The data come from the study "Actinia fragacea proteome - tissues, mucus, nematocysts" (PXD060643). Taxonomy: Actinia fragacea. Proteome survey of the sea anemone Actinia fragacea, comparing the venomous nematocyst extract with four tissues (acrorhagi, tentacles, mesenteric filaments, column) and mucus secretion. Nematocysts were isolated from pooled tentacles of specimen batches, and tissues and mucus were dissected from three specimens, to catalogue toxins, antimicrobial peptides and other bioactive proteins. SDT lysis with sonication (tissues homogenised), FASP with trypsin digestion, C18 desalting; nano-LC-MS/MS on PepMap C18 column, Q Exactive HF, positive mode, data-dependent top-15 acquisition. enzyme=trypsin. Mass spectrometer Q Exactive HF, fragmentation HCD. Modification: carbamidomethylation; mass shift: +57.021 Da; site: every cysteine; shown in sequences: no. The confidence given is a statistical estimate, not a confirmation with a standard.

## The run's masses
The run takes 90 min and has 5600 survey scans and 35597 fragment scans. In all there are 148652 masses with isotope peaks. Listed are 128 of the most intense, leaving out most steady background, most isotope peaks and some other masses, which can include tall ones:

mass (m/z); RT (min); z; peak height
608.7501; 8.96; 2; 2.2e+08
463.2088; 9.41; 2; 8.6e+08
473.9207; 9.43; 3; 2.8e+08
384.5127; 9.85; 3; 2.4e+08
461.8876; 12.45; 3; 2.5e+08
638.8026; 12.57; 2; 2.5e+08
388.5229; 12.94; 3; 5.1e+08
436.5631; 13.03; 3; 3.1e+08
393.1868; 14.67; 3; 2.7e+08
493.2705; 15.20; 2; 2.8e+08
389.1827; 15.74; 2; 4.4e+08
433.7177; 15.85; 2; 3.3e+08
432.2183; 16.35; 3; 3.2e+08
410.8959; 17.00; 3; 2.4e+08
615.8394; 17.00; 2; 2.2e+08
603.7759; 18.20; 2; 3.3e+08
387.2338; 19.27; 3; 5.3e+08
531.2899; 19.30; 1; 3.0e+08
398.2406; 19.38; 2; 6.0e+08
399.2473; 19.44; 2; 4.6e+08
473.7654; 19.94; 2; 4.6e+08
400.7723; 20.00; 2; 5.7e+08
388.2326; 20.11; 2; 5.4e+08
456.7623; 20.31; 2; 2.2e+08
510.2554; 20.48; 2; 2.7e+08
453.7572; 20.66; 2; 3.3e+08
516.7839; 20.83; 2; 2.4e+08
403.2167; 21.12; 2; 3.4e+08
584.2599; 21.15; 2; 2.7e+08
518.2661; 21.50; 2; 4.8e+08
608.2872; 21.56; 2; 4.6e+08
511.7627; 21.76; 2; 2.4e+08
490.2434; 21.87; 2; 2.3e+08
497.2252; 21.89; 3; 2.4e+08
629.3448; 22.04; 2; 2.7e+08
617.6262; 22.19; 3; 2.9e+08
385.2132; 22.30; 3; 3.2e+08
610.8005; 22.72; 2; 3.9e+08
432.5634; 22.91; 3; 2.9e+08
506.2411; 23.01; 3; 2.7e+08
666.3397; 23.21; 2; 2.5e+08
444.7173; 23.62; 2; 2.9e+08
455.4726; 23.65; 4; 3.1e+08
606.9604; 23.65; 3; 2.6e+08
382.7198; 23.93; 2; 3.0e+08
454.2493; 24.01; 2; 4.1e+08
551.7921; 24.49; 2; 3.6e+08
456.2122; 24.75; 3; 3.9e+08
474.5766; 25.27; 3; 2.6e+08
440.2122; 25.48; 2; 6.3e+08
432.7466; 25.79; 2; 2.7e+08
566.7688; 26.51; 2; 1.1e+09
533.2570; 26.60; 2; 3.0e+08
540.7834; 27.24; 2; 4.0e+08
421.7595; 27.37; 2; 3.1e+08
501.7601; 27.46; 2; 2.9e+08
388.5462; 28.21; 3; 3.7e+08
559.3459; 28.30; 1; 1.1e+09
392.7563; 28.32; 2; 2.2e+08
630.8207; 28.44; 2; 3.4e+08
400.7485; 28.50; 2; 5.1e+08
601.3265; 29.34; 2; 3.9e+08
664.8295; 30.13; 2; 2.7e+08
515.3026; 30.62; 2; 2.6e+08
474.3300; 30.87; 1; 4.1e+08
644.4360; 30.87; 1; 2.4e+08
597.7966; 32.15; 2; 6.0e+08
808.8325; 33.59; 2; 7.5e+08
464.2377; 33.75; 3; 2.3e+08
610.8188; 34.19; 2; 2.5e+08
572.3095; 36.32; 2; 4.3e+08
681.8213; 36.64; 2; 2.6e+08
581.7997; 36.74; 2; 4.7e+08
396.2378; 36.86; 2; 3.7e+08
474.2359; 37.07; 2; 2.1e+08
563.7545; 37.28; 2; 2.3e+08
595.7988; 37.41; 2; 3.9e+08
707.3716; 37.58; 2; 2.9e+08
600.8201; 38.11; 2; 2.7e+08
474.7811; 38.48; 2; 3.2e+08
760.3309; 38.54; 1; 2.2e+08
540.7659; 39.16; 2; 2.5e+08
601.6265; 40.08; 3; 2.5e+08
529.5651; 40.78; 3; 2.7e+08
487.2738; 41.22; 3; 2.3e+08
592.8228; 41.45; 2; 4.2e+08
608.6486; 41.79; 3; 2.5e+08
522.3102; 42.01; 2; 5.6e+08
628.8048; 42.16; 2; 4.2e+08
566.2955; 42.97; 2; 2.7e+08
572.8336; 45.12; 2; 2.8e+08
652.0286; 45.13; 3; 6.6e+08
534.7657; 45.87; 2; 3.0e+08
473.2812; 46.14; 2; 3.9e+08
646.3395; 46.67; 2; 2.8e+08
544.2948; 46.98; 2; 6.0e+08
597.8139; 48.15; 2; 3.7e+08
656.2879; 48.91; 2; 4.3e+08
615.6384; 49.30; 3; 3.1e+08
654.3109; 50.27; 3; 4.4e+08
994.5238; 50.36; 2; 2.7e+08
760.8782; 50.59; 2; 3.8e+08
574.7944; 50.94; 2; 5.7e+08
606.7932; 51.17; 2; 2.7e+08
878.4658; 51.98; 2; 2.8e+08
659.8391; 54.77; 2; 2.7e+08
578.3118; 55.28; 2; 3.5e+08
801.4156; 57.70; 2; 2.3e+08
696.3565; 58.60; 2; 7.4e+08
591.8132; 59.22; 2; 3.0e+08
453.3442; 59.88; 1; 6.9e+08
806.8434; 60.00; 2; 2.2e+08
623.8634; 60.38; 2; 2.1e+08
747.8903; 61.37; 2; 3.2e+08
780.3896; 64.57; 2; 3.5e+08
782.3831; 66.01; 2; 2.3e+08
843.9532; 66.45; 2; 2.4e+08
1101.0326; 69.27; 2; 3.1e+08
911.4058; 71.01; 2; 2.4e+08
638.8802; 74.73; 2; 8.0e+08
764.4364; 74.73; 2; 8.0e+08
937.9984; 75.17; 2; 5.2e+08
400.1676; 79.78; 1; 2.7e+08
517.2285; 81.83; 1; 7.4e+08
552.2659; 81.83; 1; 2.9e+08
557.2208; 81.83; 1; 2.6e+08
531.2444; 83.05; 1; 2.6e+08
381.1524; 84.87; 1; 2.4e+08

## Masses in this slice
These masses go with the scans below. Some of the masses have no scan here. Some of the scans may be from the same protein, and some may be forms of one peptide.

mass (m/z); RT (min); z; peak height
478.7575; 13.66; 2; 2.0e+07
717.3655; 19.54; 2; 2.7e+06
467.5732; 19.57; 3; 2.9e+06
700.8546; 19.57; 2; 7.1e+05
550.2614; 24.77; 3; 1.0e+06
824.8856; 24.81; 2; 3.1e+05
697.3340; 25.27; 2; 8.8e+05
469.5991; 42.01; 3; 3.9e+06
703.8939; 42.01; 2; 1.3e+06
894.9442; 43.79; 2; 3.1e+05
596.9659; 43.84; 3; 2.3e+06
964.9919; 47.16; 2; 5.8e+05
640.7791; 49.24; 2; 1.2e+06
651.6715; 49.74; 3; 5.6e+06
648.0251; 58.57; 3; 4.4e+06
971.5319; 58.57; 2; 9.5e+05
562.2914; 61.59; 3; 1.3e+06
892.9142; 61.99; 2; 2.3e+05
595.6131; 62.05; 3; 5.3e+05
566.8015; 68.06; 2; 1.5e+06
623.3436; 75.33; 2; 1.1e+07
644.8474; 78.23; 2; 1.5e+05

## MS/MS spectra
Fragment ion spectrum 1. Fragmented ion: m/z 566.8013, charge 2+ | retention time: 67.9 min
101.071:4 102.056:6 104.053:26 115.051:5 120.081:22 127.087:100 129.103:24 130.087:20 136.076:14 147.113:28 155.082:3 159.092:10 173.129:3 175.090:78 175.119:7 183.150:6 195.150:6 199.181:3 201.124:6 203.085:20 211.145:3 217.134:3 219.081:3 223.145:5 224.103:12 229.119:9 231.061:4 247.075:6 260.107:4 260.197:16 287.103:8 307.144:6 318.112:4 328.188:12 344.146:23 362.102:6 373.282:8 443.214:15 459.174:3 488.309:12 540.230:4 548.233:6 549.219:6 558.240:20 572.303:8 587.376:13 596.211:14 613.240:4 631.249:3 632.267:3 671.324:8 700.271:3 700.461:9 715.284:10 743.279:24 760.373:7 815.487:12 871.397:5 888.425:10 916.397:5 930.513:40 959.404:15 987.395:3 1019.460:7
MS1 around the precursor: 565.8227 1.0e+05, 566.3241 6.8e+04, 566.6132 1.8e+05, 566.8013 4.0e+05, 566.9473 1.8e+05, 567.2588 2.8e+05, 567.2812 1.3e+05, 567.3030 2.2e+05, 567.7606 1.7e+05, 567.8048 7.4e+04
Best hit: AMDDLVDILK, probability 99%
From: T-complex protein 1 subunit gamma (LOC116306122, A0A6P8IY04, Actinia tenebrosa)
Fragment annotation: {"y1 +K": 147.113, "y2 +L": 260.197, "y3 +I": 373.282, "y4 +D": 488.309, "y5 +V": 587.376, "y6 +L": 700.461, "y7 +D": 815.487, "y8 +D": 930.513, "b2 +AM": 203.085, "b3 +D": 318.112, "y1-H2O": 129.103, "y1-NH3": 130.087, "a2": 175.090, "internal-DLV": 328.188, "internal-DDL": 344.146, "internal-MDD": 362.102, "internal-DDLV": 443.214, "immonium M": 104.053}

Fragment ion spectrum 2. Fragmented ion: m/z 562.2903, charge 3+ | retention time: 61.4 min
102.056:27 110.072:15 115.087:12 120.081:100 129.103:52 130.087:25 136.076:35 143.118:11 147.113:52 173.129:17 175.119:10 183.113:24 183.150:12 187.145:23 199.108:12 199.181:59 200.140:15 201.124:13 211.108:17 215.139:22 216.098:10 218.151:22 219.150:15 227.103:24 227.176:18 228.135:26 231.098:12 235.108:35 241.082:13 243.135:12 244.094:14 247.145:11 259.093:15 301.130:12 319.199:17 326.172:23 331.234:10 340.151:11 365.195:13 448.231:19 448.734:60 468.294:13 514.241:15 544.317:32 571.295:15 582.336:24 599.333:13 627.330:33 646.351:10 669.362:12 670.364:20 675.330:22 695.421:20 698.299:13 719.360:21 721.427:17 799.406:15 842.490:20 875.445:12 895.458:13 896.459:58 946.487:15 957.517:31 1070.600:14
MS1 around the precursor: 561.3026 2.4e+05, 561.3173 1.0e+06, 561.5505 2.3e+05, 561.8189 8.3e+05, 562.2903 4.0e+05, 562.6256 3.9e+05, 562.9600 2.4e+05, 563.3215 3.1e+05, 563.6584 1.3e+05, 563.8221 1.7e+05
Best hit: LNEEELDFLNHLAK, probability 99%
From: Transcription factor A, mitochondrial-like (LOC116297037, A0A6P8I7K1, Actinia tenebrosa)
Fragment annotation: {"y1 +K": 147.113, "y2 +A": 218.151, "y3 +L": 331.234, "y4 +H": 468.294, "y5 +N": 582.336, "y6 +L": 695.421, "y7 +F": 842.490, "y8 +D": 957.517, "y9 +L": 1070.600, "b2 +LN": 228.135, "y1-H2O": 129.103, "y1-NH3": 130.087, "y2-NH3": 201.124, "b2-NH3": 211.108, "b3-NH3": 340.151, "a2": 200.140, "internal-LNH": 365.195, "immonium E": 102.056, "immonium H": 110.072, "immonium F": 120.081}

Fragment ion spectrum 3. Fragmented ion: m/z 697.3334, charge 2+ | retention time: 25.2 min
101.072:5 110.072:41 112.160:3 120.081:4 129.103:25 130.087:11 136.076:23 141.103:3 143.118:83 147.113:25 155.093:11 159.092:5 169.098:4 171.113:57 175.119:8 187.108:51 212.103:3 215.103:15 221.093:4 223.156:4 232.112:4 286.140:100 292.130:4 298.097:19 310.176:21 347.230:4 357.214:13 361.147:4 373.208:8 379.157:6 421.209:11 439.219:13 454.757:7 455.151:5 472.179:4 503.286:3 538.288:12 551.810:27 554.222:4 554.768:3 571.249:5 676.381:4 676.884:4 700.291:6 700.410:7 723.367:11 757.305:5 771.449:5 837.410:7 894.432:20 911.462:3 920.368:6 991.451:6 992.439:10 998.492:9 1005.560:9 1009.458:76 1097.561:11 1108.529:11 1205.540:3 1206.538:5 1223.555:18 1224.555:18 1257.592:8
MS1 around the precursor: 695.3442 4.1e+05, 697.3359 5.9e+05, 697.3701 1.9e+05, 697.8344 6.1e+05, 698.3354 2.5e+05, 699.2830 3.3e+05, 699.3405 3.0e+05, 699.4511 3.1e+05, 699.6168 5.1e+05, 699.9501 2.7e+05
Best hit: AVDVN[+0.9840]GNGQVEYK, probability 99%
From: Calmodulin-like (LOC116300054, A0A6P8IDX1, Actinia tenebrosa)
Fragment annotation: {"y1 +K": 147.113, "y2 +Y": 310.176, "y3 +E": 439.219, "y4 +V": 538.288, "y6 +GQ": 723.367, "y7 +N": 837.410, "y8 +G": 894.432, "y9 +N[+0.9840]": 1009.458, "y10 +V": 1108.529, "y10^2": 554.768, "y11 +D": 1223.555, "b2 +AV": 171.113, "b3 +D": 286.140, "y1-H2O": 129.103, "y1-NH3": 130.087, "y3-H2O": 421.209, "y9-H2O": 991.451, "y9-NH3": 992.439, "y11-H2O": 1205.540, "y11-NH3": 1206.538, "a2": 143.118, "internal-VD-CO": 187.108, "internal-VD": 215.103, "immonium Q": 101.072, "immonium Y": 136.076, "y11 iso1": 1224.555}

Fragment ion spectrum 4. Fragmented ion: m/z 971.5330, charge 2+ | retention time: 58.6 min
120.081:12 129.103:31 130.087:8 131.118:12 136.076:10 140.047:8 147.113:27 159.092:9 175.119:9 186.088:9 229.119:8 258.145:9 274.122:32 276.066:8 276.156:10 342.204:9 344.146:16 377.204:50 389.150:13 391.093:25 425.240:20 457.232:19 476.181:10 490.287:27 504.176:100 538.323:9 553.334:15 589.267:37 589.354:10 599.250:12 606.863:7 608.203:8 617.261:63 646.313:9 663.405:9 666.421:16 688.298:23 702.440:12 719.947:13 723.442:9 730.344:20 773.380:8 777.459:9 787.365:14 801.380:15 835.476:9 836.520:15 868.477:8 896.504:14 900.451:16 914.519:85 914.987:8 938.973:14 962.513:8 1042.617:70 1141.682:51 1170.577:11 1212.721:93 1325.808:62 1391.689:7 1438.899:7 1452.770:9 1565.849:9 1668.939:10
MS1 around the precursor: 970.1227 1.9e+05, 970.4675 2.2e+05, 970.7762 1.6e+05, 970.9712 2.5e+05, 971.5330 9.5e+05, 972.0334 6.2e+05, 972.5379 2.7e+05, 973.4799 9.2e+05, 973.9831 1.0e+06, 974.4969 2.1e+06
Best hit: LCDDIIAVKPDLVITEK, probability 99%
From: T-complex protein 1 subunit gamma (LOC116306122, A0A6P8IY04, Actinia tenebrosa)
Fragment annotation: {"y1 +K": 147.113, "y2 +E": 276.156, "y3 +T": 377.204, "y4 +I": 490.287, "y5 +V": 589.354, "y6 +L": 702.440, "y8 +PD": 914.519, "y9 +K": 1042.617, "y10 +V": 1141.682, "y11 +A": 1212.721, "y11^2": 606.863, "y12 +I": 1325.808, "y12^2": 663.405, "y13 +I": 1438.899, "y13^2": 719.947, "y14^2 +D": 777.459, "y15 +D": 1668.939, "y16^2 +C": 914.987, "b2 +LC": 274.122, "b3 +D": 389.150, "b4 +D": 504.176, "b5 +I": 617.261, "b6 +I": 730.344, "b7 +A": 801.380, "b8 +V": 900.451, "b13": 1452.770, "b14 +I": 1565.849, "y1-H2O": 129.103, "y1-NH3": 130.087, "y2-H2O": 258.145, "y8-H2O": 896.504, "b5-H2O": 599.250, "a4": 476.181, "a5": 589.267, "internal-DI": 229.119, "internal-CD": 276.066, "internal-DII": 342.204, "internal-DDI": 344.146, "internal-CDD": 391.093, "internal-PDLV": 425.240, "internal-DDII": 457.232, "internal-PDLVI": 538.323}

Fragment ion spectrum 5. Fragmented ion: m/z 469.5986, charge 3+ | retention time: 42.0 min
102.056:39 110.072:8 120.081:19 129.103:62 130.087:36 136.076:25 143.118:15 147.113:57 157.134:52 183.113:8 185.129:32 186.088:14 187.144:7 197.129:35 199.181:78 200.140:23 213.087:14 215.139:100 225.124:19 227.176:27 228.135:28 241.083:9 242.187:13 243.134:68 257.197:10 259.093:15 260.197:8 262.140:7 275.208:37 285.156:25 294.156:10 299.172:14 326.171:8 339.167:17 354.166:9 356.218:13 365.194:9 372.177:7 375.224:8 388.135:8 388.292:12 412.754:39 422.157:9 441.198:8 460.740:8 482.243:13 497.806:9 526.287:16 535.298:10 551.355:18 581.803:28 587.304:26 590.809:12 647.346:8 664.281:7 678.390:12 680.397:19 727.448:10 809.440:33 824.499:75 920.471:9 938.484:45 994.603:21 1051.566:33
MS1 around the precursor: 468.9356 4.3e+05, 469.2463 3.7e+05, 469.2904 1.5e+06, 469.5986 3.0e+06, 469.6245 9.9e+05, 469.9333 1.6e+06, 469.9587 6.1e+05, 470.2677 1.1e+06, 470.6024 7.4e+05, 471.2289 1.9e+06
Best hit: ILELEEEYIKK, probability 99%
From: T-complex protein 1 subunit gamma (LOC116306122, A0A6P8IY04, Actinia tenebrosa)
Fragment annotation: {"y1 +K": 147.113, "y2 +K": 275.208, "y3 +I": 388.292, "y4 +Y": 551.355, "y5 +E": 680.397, "y6 +E": 809.440, "y7 +E": 938.484, "y8 +L": 1051.566, "y8^2": 526.287, "y9^2 +E": 590.809, "y10^2 +L": 647.346, "b2 +IL": 227.176, "b3 +E": 356.218, "y1-H2O": 129.103, "y1-NH3": 130.087, "y2-H2O": 257.197, "y7-H2O": 920.471, "y7-H2O^2": 460.740, "y9-H2O^2": 581.803, "a2": 199.181, "internal-ELE-H2O": 354.166, "internal-ELE": 372.177, "internal-EEE": 388.135, "internal-EEY": 422.157, "immonium E": 102.056, "immonium Y": 136.076}
Likely also present: LNHVAIAVPDLDK, 3+, precursor 468.93. Ions: b2 228.135, y2 262.140, b3 365.194, y3 375.224, b5 535.298, y5 587.304

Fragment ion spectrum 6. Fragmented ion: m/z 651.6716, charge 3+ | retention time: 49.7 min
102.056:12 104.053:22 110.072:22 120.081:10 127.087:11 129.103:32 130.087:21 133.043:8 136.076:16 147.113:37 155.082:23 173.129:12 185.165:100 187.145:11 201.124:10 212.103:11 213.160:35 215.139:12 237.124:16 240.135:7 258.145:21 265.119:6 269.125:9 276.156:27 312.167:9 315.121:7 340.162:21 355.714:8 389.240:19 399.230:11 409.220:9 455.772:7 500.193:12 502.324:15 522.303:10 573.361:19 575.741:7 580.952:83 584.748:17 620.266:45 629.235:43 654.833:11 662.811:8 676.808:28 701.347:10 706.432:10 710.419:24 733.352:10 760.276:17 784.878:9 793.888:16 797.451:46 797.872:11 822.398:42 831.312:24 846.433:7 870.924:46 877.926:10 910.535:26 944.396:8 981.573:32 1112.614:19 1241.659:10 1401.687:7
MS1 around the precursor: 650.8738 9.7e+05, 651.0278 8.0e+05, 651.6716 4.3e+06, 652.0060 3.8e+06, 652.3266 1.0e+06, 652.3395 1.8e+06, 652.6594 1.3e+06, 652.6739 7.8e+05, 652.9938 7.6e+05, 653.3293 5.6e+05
Best hit: LVPGGGACEMALAH[+15.9949]ALIEK, probability 98%
From: T-complex protein 1 subunit gamma (LOC116306122, A0A6P8IY04, Actinia tenebrosa)
Fragment annotation: {"y1 +K": 147.113, "y2 +E": 276.156, "y3 +I": 389.240, "y4 +L": 502.324, "y5 +A": 573.361, "y7 +AH[+15.9949]": 797.451, "y7^2": 399.230, "y8 +L": 910.535, "y8^2": 455.772, "y9 +A": 981.573, "y10 +M": 1112.614, "y11 +E": 1241.659, "y12 +C": 1401.687, "y12^2": 701.347, "y15^2 +GGA": 793.888, "y16^2 +G": 822.398, "y17^2 +P": 870.924, "y17^3": 580.952, "b2 +LV": 213.160, "y1-H2O": 129.103, "y1-NH3": 130.087, "y2-H2O": 258.145, "y15-H2O^2": 784.878, "a2": 185.165, "internal-PG-CO": 127.087, "internal-PG": 155.082, "internal-PGG": 212.103, "internal-PGGG": 269.125, "internal-PGGGA": 340.162, "internal-ALAH[+15.9949]": 409.220, "internal-PGGGAC": 500.193, "immonium E": 102.056, "immonium M": 104.053, "immonium H": 110.072, "immonium C(cam)": 133.043}

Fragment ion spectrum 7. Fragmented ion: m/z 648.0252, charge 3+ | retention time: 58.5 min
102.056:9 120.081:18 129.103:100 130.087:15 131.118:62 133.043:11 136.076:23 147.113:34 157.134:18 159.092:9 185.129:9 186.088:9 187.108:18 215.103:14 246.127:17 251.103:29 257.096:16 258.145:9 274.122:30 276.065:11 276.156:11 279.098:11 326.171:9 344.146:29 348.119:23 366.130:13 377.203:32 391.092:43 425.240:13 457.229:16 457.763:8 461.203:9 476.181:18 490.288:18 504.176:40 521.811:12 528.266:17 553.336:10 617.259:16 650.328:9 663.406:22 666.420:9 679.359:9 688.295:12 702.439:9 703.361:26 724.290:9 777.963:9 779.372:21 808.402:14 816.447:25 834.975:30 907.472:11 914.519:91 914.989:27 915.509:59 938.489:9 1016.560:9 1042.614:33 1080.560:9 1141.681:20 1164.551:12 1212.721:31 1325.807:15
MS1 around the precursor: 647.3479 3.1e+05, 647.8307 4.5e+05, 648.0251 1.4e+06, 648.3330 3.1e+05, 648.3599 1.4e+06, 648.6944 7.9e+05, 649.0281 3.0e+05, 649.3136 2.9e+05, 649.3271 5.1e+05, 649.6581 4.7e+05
The same neutral mass as scan 4, at another charge and at about the same time. Recurring here: scan 4's y6, y8, y9, y10, y11, y12, y12^2 and y16^2.
Best hit: LCDDIIAVKPDLVITEK, probability 99%
From: T-complex protein 1 subunit gamma (LOC116306122, A0A6P8IY04, Actinia tenebrosa)
Fragment annotation: {"y1 +K": 147.113, "y2 +E": 276.156, "y3 +T": 377.203, "y4 +I": 490.288, "y6 +LV": 702.439, "y8 +PD": 914.519, "y8^2": 457.763, "y9 +K": 1042.614, "y9^2": 521.811, "y10 +V": 1141.681, "y11 +A": 1212.721, "y12 +I": 1325.807, "y12^2": 663.406, "y15^2 +DDI": 834.975, "y16^2 +C": 914.989, "b2 +LC": 274.122, "b4 +DD": 504.176, "b5 +I": 617.259, "y1-H2O": 129.103, "y1-NH3": 130.087, "y2-H2O": 258.145, "a2": 246.127, "a4": 476.181, "internal-PDL": 326.171, "internal-DDI": 344.146, "internal-CDD": 391.092, "internal-PDLV": 425.240, "internal-DDII": 457.229, "immonium E": 102.056, "immonium C(cam)": 133.043}

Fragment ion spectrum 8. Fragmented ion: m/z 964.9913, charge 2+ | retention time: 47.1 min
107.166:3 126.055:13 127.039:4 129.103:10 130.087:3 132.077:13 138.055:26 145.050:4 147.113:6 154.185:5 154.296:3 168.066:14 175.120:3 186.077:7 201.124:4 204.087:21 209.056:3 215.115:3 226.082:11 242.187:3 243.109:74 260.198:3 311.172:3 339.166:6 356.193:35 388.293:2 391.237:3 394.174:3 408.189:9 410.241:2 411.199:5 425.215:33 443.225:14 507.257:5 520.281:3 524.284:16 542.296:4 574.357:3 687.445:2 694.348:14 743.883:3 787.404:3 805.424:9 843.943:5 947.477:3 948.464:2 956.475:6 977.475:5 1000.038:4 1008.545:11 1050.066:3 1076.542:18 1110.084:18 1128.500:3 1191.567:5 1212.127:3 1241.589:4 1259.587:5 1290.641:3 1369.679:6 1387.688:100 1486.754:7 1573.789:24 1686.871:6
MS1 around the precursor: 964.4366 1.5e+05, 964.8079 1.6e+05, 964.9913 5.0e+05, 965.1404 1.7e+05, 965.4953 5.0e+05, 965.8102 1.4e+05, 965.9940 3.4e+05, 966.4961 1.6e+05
Best hit: no peptide assigned

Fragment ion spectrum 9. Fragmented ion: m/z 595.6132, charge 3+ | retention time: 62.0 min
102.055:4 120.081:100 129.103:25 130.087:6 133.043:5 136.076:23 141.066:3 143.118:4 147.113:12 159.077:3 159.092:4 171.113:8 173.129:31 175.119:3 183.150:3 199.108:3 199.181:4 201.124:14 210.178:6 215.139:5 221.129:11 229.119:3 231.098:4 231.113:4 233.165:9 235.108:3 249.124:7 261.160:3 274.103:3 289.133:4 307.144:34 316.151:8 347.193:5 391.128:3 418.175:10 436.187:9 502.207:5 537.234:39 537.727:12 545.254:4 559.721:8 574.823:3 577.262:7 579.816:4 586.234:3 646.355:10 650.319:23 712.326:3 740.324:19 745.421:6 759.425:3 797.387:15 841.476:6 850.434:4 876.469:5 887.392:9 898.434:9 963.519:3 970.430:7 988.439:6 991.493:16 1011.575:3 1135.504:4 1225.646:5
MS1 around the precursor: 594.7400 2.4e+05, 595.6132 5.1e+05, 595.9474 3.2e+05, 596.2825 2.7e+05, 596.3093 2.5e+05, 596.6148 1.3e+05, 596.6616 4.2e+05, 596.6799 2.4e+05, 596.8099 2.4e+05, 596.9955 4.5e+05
Best hit: KFGDEYFTFITECK, probability 99%
From: T-complex protein 1 subunit gamma (LOC116306122, A0A6P8IY04, Actinia tenebrosa)
Fragment annotation: {"y1 +K": 147.113, "y2 +C": 307.144, "y3 +E": 436.187, "y4 +T": 537.234, "y5 +I": 650.319, "y6 +F": 797.387, "y7 +T": 898.434, "b5": 577.262, "b5^2": 289.133, "b6 +Y": 740.324, "b7 +F": 887.392, "b8 +T": 988.439, "b9 +F": 1135.504, "y1-H2O": 129.103, "y1-NH3": 130.087, "y3-H2O": 418.175, "b8-H2O": 970.430, "a6": 712.326, "internal-IT": 215.139, "internal-FT-CO": 221.129, "internal-TE": 231.098, "internal-FT-H2O": 231.113, "internal-FI-CO": 233.165, "internal-FT": 249.124, "internal-FI": 261.160, "internal-TEC": 391.128, "immonium E": 102.055, "immonium F": 120.081, "immonium C(cam)": 133.043, "immonium Y": 136.076}

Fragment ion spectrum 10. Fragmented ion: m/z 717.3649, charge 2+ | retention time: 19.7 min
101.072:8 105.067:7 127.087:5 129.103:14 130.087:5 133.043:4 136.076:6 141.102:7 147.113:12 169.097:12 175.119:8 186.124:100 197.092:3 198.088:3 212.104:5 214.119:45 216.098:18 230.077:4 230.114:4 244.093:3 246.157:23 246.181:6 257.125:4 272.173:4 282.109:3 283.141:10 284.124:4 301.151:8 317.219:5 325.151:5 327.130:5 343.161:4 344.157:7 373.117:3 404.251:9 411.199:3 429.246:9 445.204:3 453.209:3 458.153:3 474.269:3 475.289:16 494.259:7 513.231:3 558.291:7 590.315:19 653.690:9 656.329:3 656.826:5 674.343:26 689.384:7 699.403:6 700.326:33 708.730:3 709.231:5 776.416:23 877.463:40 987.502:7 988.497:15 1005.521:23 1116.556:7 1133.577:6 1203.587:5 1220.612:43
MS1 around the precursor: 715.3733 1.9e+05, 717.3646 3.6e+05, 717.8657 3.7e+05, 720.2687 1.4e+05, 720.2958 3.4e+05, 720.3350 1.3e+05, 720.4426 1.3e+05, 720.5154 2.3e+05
Best hit: none found

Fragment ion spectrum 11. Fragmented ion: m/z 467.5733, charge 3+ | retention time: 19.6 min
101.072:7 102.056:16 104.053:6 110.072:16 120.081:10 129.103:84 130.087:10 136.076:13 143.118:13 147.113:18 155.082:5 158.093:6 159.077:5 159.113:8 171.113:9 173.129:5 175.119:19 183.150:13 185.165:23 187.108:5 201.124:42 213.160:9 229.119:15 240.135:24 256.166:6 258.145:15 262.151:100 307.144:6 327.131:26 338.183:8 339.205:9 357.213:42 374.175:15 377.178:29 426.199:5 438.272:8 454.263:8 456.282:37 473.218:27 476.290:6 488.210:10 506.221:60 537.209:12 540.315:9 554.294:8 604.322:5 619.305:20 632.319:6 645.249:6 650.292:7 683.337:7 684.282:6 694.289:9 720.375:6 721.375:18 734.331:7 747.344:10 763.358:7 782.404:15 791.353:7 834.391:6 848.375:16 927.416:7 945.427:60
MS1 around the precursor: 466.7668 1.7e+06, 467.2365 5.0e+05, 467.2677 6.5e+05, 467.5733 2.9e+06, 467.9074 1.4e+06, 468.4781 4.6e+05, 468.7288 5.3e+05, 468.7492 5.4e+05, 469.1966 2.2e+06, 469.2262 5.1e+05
Best hit: VEKVPGGDIEDSR, probability 99%
From: T-complex protein 1 subunit gamma (LOC116306122, A0A6P8IY04, Actinia tenebrosa)
Fragment annotation: {"y1 +R": 175.119, "y2 +S": 262.151, "y3 +D": 377.178, "y4 +E": 506.221, "y5 +I": 619.305, "y6 +D": 734.331, "y7 +G": 791.353, "y8 +G": 848.375, "y9 +P": 945.427, "y9^2": 473.218, "b2 +VE": 229.119, "b3 +K": 357.213, "b4 +V": 456.282, "b8": 782.404, "y1-NH3": 158.093, "y4-H2O": 488.210, "y9-H2O": 927.416, "b3-H2O": 339.205, "b4-H2O": 438.272, "a2": 201.124, "internal-PG": 155.082, "internal-EK-H2O": 240.135, "internal-EK": 258.145, "internal-PGGD": 327.131, "internal-EKVP": 454.263, "immonium E": 102.056}

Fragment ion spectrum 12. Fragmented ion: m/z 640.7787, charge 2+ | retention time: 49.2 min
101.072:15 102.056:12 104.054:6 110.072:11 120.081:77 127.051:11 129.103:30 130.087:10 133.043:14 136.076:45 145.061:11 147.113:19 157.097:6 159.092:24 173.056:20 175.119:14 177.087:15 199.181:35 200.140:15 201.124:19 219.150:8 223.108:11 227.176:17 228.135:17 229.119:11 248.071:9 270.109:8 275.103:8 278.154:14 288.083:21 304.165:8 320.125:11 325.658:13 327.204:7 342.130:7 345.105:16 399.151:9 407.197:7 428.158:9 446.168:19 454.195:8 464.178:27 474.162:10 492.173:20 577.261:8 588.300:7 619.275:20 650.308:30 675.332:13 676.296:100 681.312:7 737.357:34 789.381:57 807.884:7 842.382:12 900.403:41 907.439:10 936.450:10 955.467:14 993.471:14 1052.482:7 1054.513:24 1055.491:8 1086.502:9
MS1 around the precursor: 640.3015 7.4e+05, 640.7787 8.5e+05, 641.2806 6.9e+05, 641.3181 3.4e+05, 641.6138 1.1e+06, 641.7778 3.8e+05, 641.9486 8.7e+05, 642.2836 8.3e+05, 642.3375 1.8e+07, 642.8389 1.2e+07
Best hit: N[+0.9840]GDGFIGPDEMK, probability 98%
From: Calmodulin-like (LOC116300054, A0A6P8IDX1, Actinia tenebrosa)
Fragment annotation: {"y1 +K": 147.113, "y2 +M": 278.154, "y3 +E": 407.197, "y5 +PD": 619.275, "y6 +G": 676.296, "y7 +I": 789.381, "y8 +F": 936.450, "y9 +G": 993.471, "b2 +N[+0.9840]G": 173.056, "b3 +D": 288.083, "b4 +G": 345.105, "b5 +F": 492.173, "y1-H2O": 129.103, "y1-NH3": 130.087, "b5-H2O": 474.162, "a2": 145.061, "a5": 464.178, "internal-GPD": 270.109, "internal-DGF": 320.125, "internal-PDE": 342.130, "internal-GPDE": 399.151, "immonium E": 102.056, "immonium M": 104.054, "immonium F": 120.081}

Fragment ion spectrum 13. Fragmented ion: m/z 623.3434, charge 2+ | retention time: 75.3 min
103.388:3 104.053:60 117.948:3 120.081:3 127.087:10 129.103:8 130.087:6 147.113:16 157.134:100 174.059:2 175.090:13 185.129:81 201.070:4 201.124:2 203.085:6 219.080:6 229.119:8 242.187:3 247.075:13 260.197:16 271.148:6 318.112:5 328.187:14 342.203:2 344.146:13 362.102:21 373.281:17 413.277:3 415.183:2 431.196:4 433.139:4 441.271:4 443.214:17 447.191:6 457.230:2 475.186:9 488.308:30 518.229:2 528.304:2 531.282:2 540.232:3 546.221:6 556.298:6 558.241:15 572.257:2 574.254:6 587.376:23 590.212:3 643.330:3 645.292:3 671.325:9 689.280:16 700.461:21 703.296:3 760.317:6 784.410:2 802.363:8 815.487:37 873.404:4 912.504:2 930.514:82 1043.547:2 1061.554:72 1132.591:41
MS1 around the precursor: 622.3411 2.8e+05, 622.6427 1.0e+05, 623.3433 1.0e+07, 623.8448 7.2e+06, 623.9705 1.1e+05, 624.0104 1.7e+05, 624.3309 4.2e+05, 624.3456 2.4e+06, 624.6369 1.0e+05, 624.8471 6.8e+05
Relative to scan 1, the neutral mass is about 113.08 Da heavier. Shared peaks include that scan's y1, y2, y3, y4, y5, y6, y7 and y8. Shifted by that mass: scan 1's b3 to 431.196 (b4 here).
Best hit: LAMDDLVDILK, probability 99%
From: T-complex protein 1 subunit gamma (LOC116306122, A0A6P8IY04, Actinia tenebrosa)
Fragment annotation: {"y1 +K": 147.113, "y2 +L": 260.197, "y3 +I": 373.281, "y4 +D": 488.308, "y5 +V": 587.376, "y6 +L": 700.461, "y7 +D": 815.487, "y8 +D": 930.514, "y9 +M": 1061.554, "y9^2": 531.282, "y10 +A": 1132.591, "b2 +LA": 185.129, "b4 +MD": 431.196, "b5 +D": 546.221, "b8 +LVD": 873.404, "y1-H2O": 129.103, "y1-NH3": 130.087, "y2-H2O": 242.187, "y8-H2O": 912.504, "y9-H2O": 1043.547, "a2": 157.134, "a5": 518.229, "internal-AM-CO": 175.090, "internal-DL-CO": 201.124, "internal-AM": 203.085, "internal-MD-CO": 219.080, "internal-DL": 229.119, "internal-MD": 247.075, "internal-AMD": 318.112, "internal-DLV": 328.187, "internal-DIL": 342.203, "internal-DDL": 344.146, "internal-MDD": 362.102, "internal-AMDD": 433.139, "internal-LVDI": 441.271, "internal-DDLV": 443.214, "internal-MDDL": 475.186, "immonium M": 104.053}

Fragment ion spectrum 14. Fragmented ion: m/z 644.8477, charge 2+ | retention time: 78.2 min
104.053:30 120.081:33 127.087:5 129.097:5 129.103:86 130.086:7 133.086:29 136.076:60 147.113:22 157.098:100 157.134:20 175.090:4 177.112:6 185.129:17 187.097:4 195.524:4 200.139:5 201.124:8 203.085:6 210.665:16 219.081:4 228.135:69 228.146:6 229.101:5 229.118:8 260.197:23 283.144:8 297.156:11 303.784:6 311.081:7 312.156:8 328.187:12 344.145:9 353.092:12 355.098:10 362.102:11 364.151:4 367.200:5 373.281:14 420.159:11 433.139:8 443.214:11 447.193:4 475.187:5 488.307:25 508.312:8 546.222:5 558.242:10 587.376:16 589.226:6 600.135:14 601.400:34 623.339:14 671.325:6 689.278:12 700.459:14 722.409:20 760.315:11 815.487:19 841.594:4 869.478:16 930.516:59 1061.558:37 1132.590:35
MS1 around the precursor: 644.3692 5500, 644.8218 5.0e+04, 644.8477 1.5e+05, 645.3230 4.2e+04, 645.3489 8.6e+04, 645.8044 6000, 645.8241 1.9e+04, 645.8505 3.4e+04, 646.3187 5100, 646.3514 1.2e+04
Compared with scan 13, this peptide measures about 43.01 Da heavier. Shared peaks include that scan's y3, y4, y5, y6, y7, y8, y9 and y10. Shifted by that mass: scan 13's b2 to 228.135, b5 to 589.226.
Best hit: [+43.0058]-LAMDDLVDILK, probability 85%
From: T-complex protein 1 subunit gamma (LOC116306122, A0A6P8IY04, Actinia tenebrosa)
Fragment annotation: {"y1 +K": 147.113, "y2 +L": 260.197, "y3 +I": 373.281, "y4 +D": 488.307, "y5 +V": 587.376, "y6 +L": 700.459, "y7 +D": 815.487, "y8 +D": 930.516, "y9 +M": 1061.558, "y10 +A": 1132.590, "b1 +[+43.0058]-L": 157.098, "b2 +A": 228.135, "b5 +MDD": 589.226, "y1-NH3": 130.086, "a1": 129.103, "a2": 200.139, "internal-AM-CO": 175.090, "internal-DL-CO": 201.124, "internal-AM": 203.085, "internal-DL": 229.118, "internal-DLV": 328.187, "internal-DDL": 344.145, "internal-MDD": 362.102, "internal-AMDD": 433.139, "internal-DDLV": 443.214, "internal-MDDL": 475.187, "immonium M": 104.053}

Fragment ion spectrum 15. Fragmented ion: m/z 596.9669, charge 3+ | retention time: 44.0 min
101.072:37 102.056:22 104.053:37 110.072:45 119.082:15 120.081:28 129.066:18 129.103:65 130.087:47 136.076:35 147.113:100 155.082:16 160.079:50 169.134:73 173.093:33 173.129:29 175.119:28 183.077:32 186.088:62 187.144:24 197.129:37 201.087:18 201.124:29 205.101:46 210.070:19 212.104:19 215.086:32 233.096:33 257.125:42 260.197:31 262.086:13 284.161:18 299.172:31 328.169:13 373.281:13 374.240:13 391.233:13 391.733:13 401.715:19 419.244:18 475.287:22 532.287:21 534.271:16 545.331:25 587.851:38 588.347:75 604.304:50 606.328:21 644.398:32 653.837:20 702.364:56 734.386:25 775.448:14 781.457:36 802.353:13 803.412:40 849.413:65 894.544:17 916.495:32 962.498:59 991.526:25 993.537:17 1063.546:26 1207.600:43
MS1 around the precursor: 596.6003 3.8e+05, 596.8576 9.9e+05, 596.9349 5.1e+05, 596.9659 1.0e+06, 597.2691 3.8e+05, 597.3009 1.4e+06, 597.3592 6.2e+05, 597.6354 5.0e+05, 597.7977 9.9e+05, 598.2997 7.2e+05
Best hit: EAGQPVSESELKDMIR, probability 99%
From: Calmodulin-like (LOC116300054, A0A6P8IDX1, Actinia tenebrosa)
Fragment annotation: {"y1 +R": 175.119, "y3 +MI": 419.244, "y4 +D": 534.271, "y6 +LK": 775.448, "y8 +SE": 991.526, "y10 +SE": 1207.600, "y10^2": 604.304, "y11^2 +V": 653.837, "y12^2 +P": 702.364, "b2 +EA": 201.087, "b2-H2O": 183.077, "a1": 102.056, "a2": 173.093, "immonium Q": 101.072, "immonium M": 104.053}

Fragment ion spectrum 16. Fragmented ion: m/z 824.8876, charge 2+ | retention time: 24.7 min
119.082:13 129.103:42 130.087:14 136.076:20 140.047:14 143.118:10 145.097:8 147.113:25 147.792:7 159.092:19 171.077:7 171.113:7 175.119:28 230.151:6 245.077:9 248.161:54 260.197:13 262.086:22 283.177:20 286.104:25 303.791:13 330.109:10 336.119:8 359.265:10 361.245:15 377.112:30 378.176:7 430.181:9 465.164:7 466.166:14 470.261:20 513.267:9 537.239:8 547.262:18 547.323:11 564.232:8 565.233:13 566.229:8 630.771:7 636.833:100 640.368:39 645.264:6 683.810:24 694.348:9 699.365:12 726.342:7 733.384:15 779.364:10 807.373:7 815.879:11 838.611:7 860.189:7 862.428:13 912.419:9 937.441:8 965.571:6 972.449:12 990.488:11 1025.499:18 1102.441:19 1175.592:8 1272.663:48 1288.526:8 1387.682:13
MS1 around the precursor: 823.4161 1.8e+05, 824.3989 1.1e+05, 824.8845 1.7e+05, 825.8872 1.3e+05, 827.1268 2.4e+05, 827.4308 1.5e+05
Best hit: TCDPGKQEGEWITK, probability 99%
From: Uncharacterized protein LOC116288396 (LOC116288396, A0A6P8H6C4, Actinia tenebrosa)
Fragment annotation: {"y1 +K": 147.113, "y2 +T": 248.161, "y3 +I": 361.245, "y4 +W": 547.323, "y6 +GE": 733.384, "y7 +E": 862.428, "y8 +Q": 990.488, "y11 +PGK": 1272.663, "y11^2": 636.833, "y12 +D": 1387.682, "y12^2": 694.348, "b2 +TC": 262.086, "b3 +D": 377.112, "b10": 1102.441, "b11 +W": 1288.526, "y1-H2O": 129.103, "y1-NH3": 130.087, "y2-H2O": 230.151, "precursor-H2O^2": 815.879, "internal-PGK": 283.177, "immonium W": 159.092}

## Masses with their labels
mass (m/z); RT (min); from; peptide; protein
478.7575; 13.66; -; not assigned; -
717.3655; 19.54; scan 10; not assigned; -
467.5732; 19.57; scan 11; VEKVPGGDIEDSR; T-complex protein 1 subunit gamma (A0A6P8IY04)
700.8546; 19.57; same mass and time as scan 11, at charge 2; VEKVPGGDIEDSR; T-complex protein 1 subunit gamma (A0A6P8IY04)
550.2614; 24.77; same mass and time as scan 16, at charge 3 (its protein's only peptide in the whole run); TCDPGKQEGEWITK; Uncharacterized protein LOC116288396 (A0A6P8H6C4) (rests on one peptide)
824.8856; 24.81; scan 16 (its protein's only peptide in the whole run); TCDPGKQEGEWITK; Uncharacterized protein LOC116288396 (A0A6P8H6C4) (rests on one peptide)
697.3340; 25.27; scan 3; AVDVN[+0.9840]GNGQVEYK; Calmodulin-like (A0A6P8IDX1)
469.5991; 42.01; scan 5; ILELEEEYIKK; T-complex protein 1 subunit gamma (A0A6P8IY04)
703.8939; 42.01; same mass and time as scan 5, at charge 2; ILELEEEYIKK; T-complex protein 1 subunit gamma (A0A6P8IY04)
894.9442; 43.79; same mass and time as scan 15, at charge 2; EAGQPVSESELKDMIR; Calmodulin-like (A0A6P8IDX1)
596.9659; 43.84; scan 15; EAGQPVSESELKDMIR; Calmodulin-like (A0A6P8IDX1)
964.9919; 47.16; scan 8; not assigned; -
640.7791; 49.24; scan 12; N[+0.9840]GDGFIGPDEMK; Calmodulin-like (A0A6P8IDX1)
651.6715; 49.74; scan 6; LVPGGGACEMALAH[+15.9949]ALIEK; T-complex protein 1 subunit gamma (A0A6P8IY04)
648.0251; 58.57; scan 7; LCDDIIAVKPDLVITEK; T-complex protein 1 subunit gamma (A0A6P8IY04)
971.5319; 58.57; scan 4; LCDDIIAVKPDLVITEK; T-complex protein 1 subunit gamma (A0A6P8IY04)
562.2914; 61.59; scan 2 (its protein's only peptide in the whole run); LNEEELDFLNHLAK; Transcription factor A, mitochondrial-like (A0A6P8I7K1) (rests on one peptide)
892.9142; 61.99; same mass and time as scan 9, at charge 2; KFGDEYFTFITECK; T-complex protein 1 subunit gamma (A0A6P8IY04)
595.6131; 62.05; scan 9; KFGDEYFTFITECK; T-complex protein 1 subunit gamma (A0A6P8IY04)
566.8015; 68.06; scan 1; AMDDLVDILK; T-complex protein 1 subunit gamma (A0A6P8IY04)
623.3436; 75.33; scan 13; LAMDDLVDILK; T-complex protein 1 subunit gamma (A0A6P8IY04)
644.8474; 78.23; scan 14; [+43.0058]-LAMDDLVDILK; T-complex protein 1 subunit gamma (A0A6P8IY04)

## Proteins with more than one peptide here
- Scans 1, 4, 5, 6, 7, 9, 11, 13 and 14: 7 peptides of T-complex protein 1 subunit gamma (LOC116306122, A0A6P8IY04, Actinia tenebrosa). These scans cover residues 124-134, 198-210, 264-291, 351-364 and 404-422 of its 541 residues.
- Scans 3, 12 and 15: 3 peptides of Calmodulin-like (LOC116300054, A0A6P8IDX1, Actinia tenebrosa). These scans cover residues 39-67 and 96-107 of its 155 residues.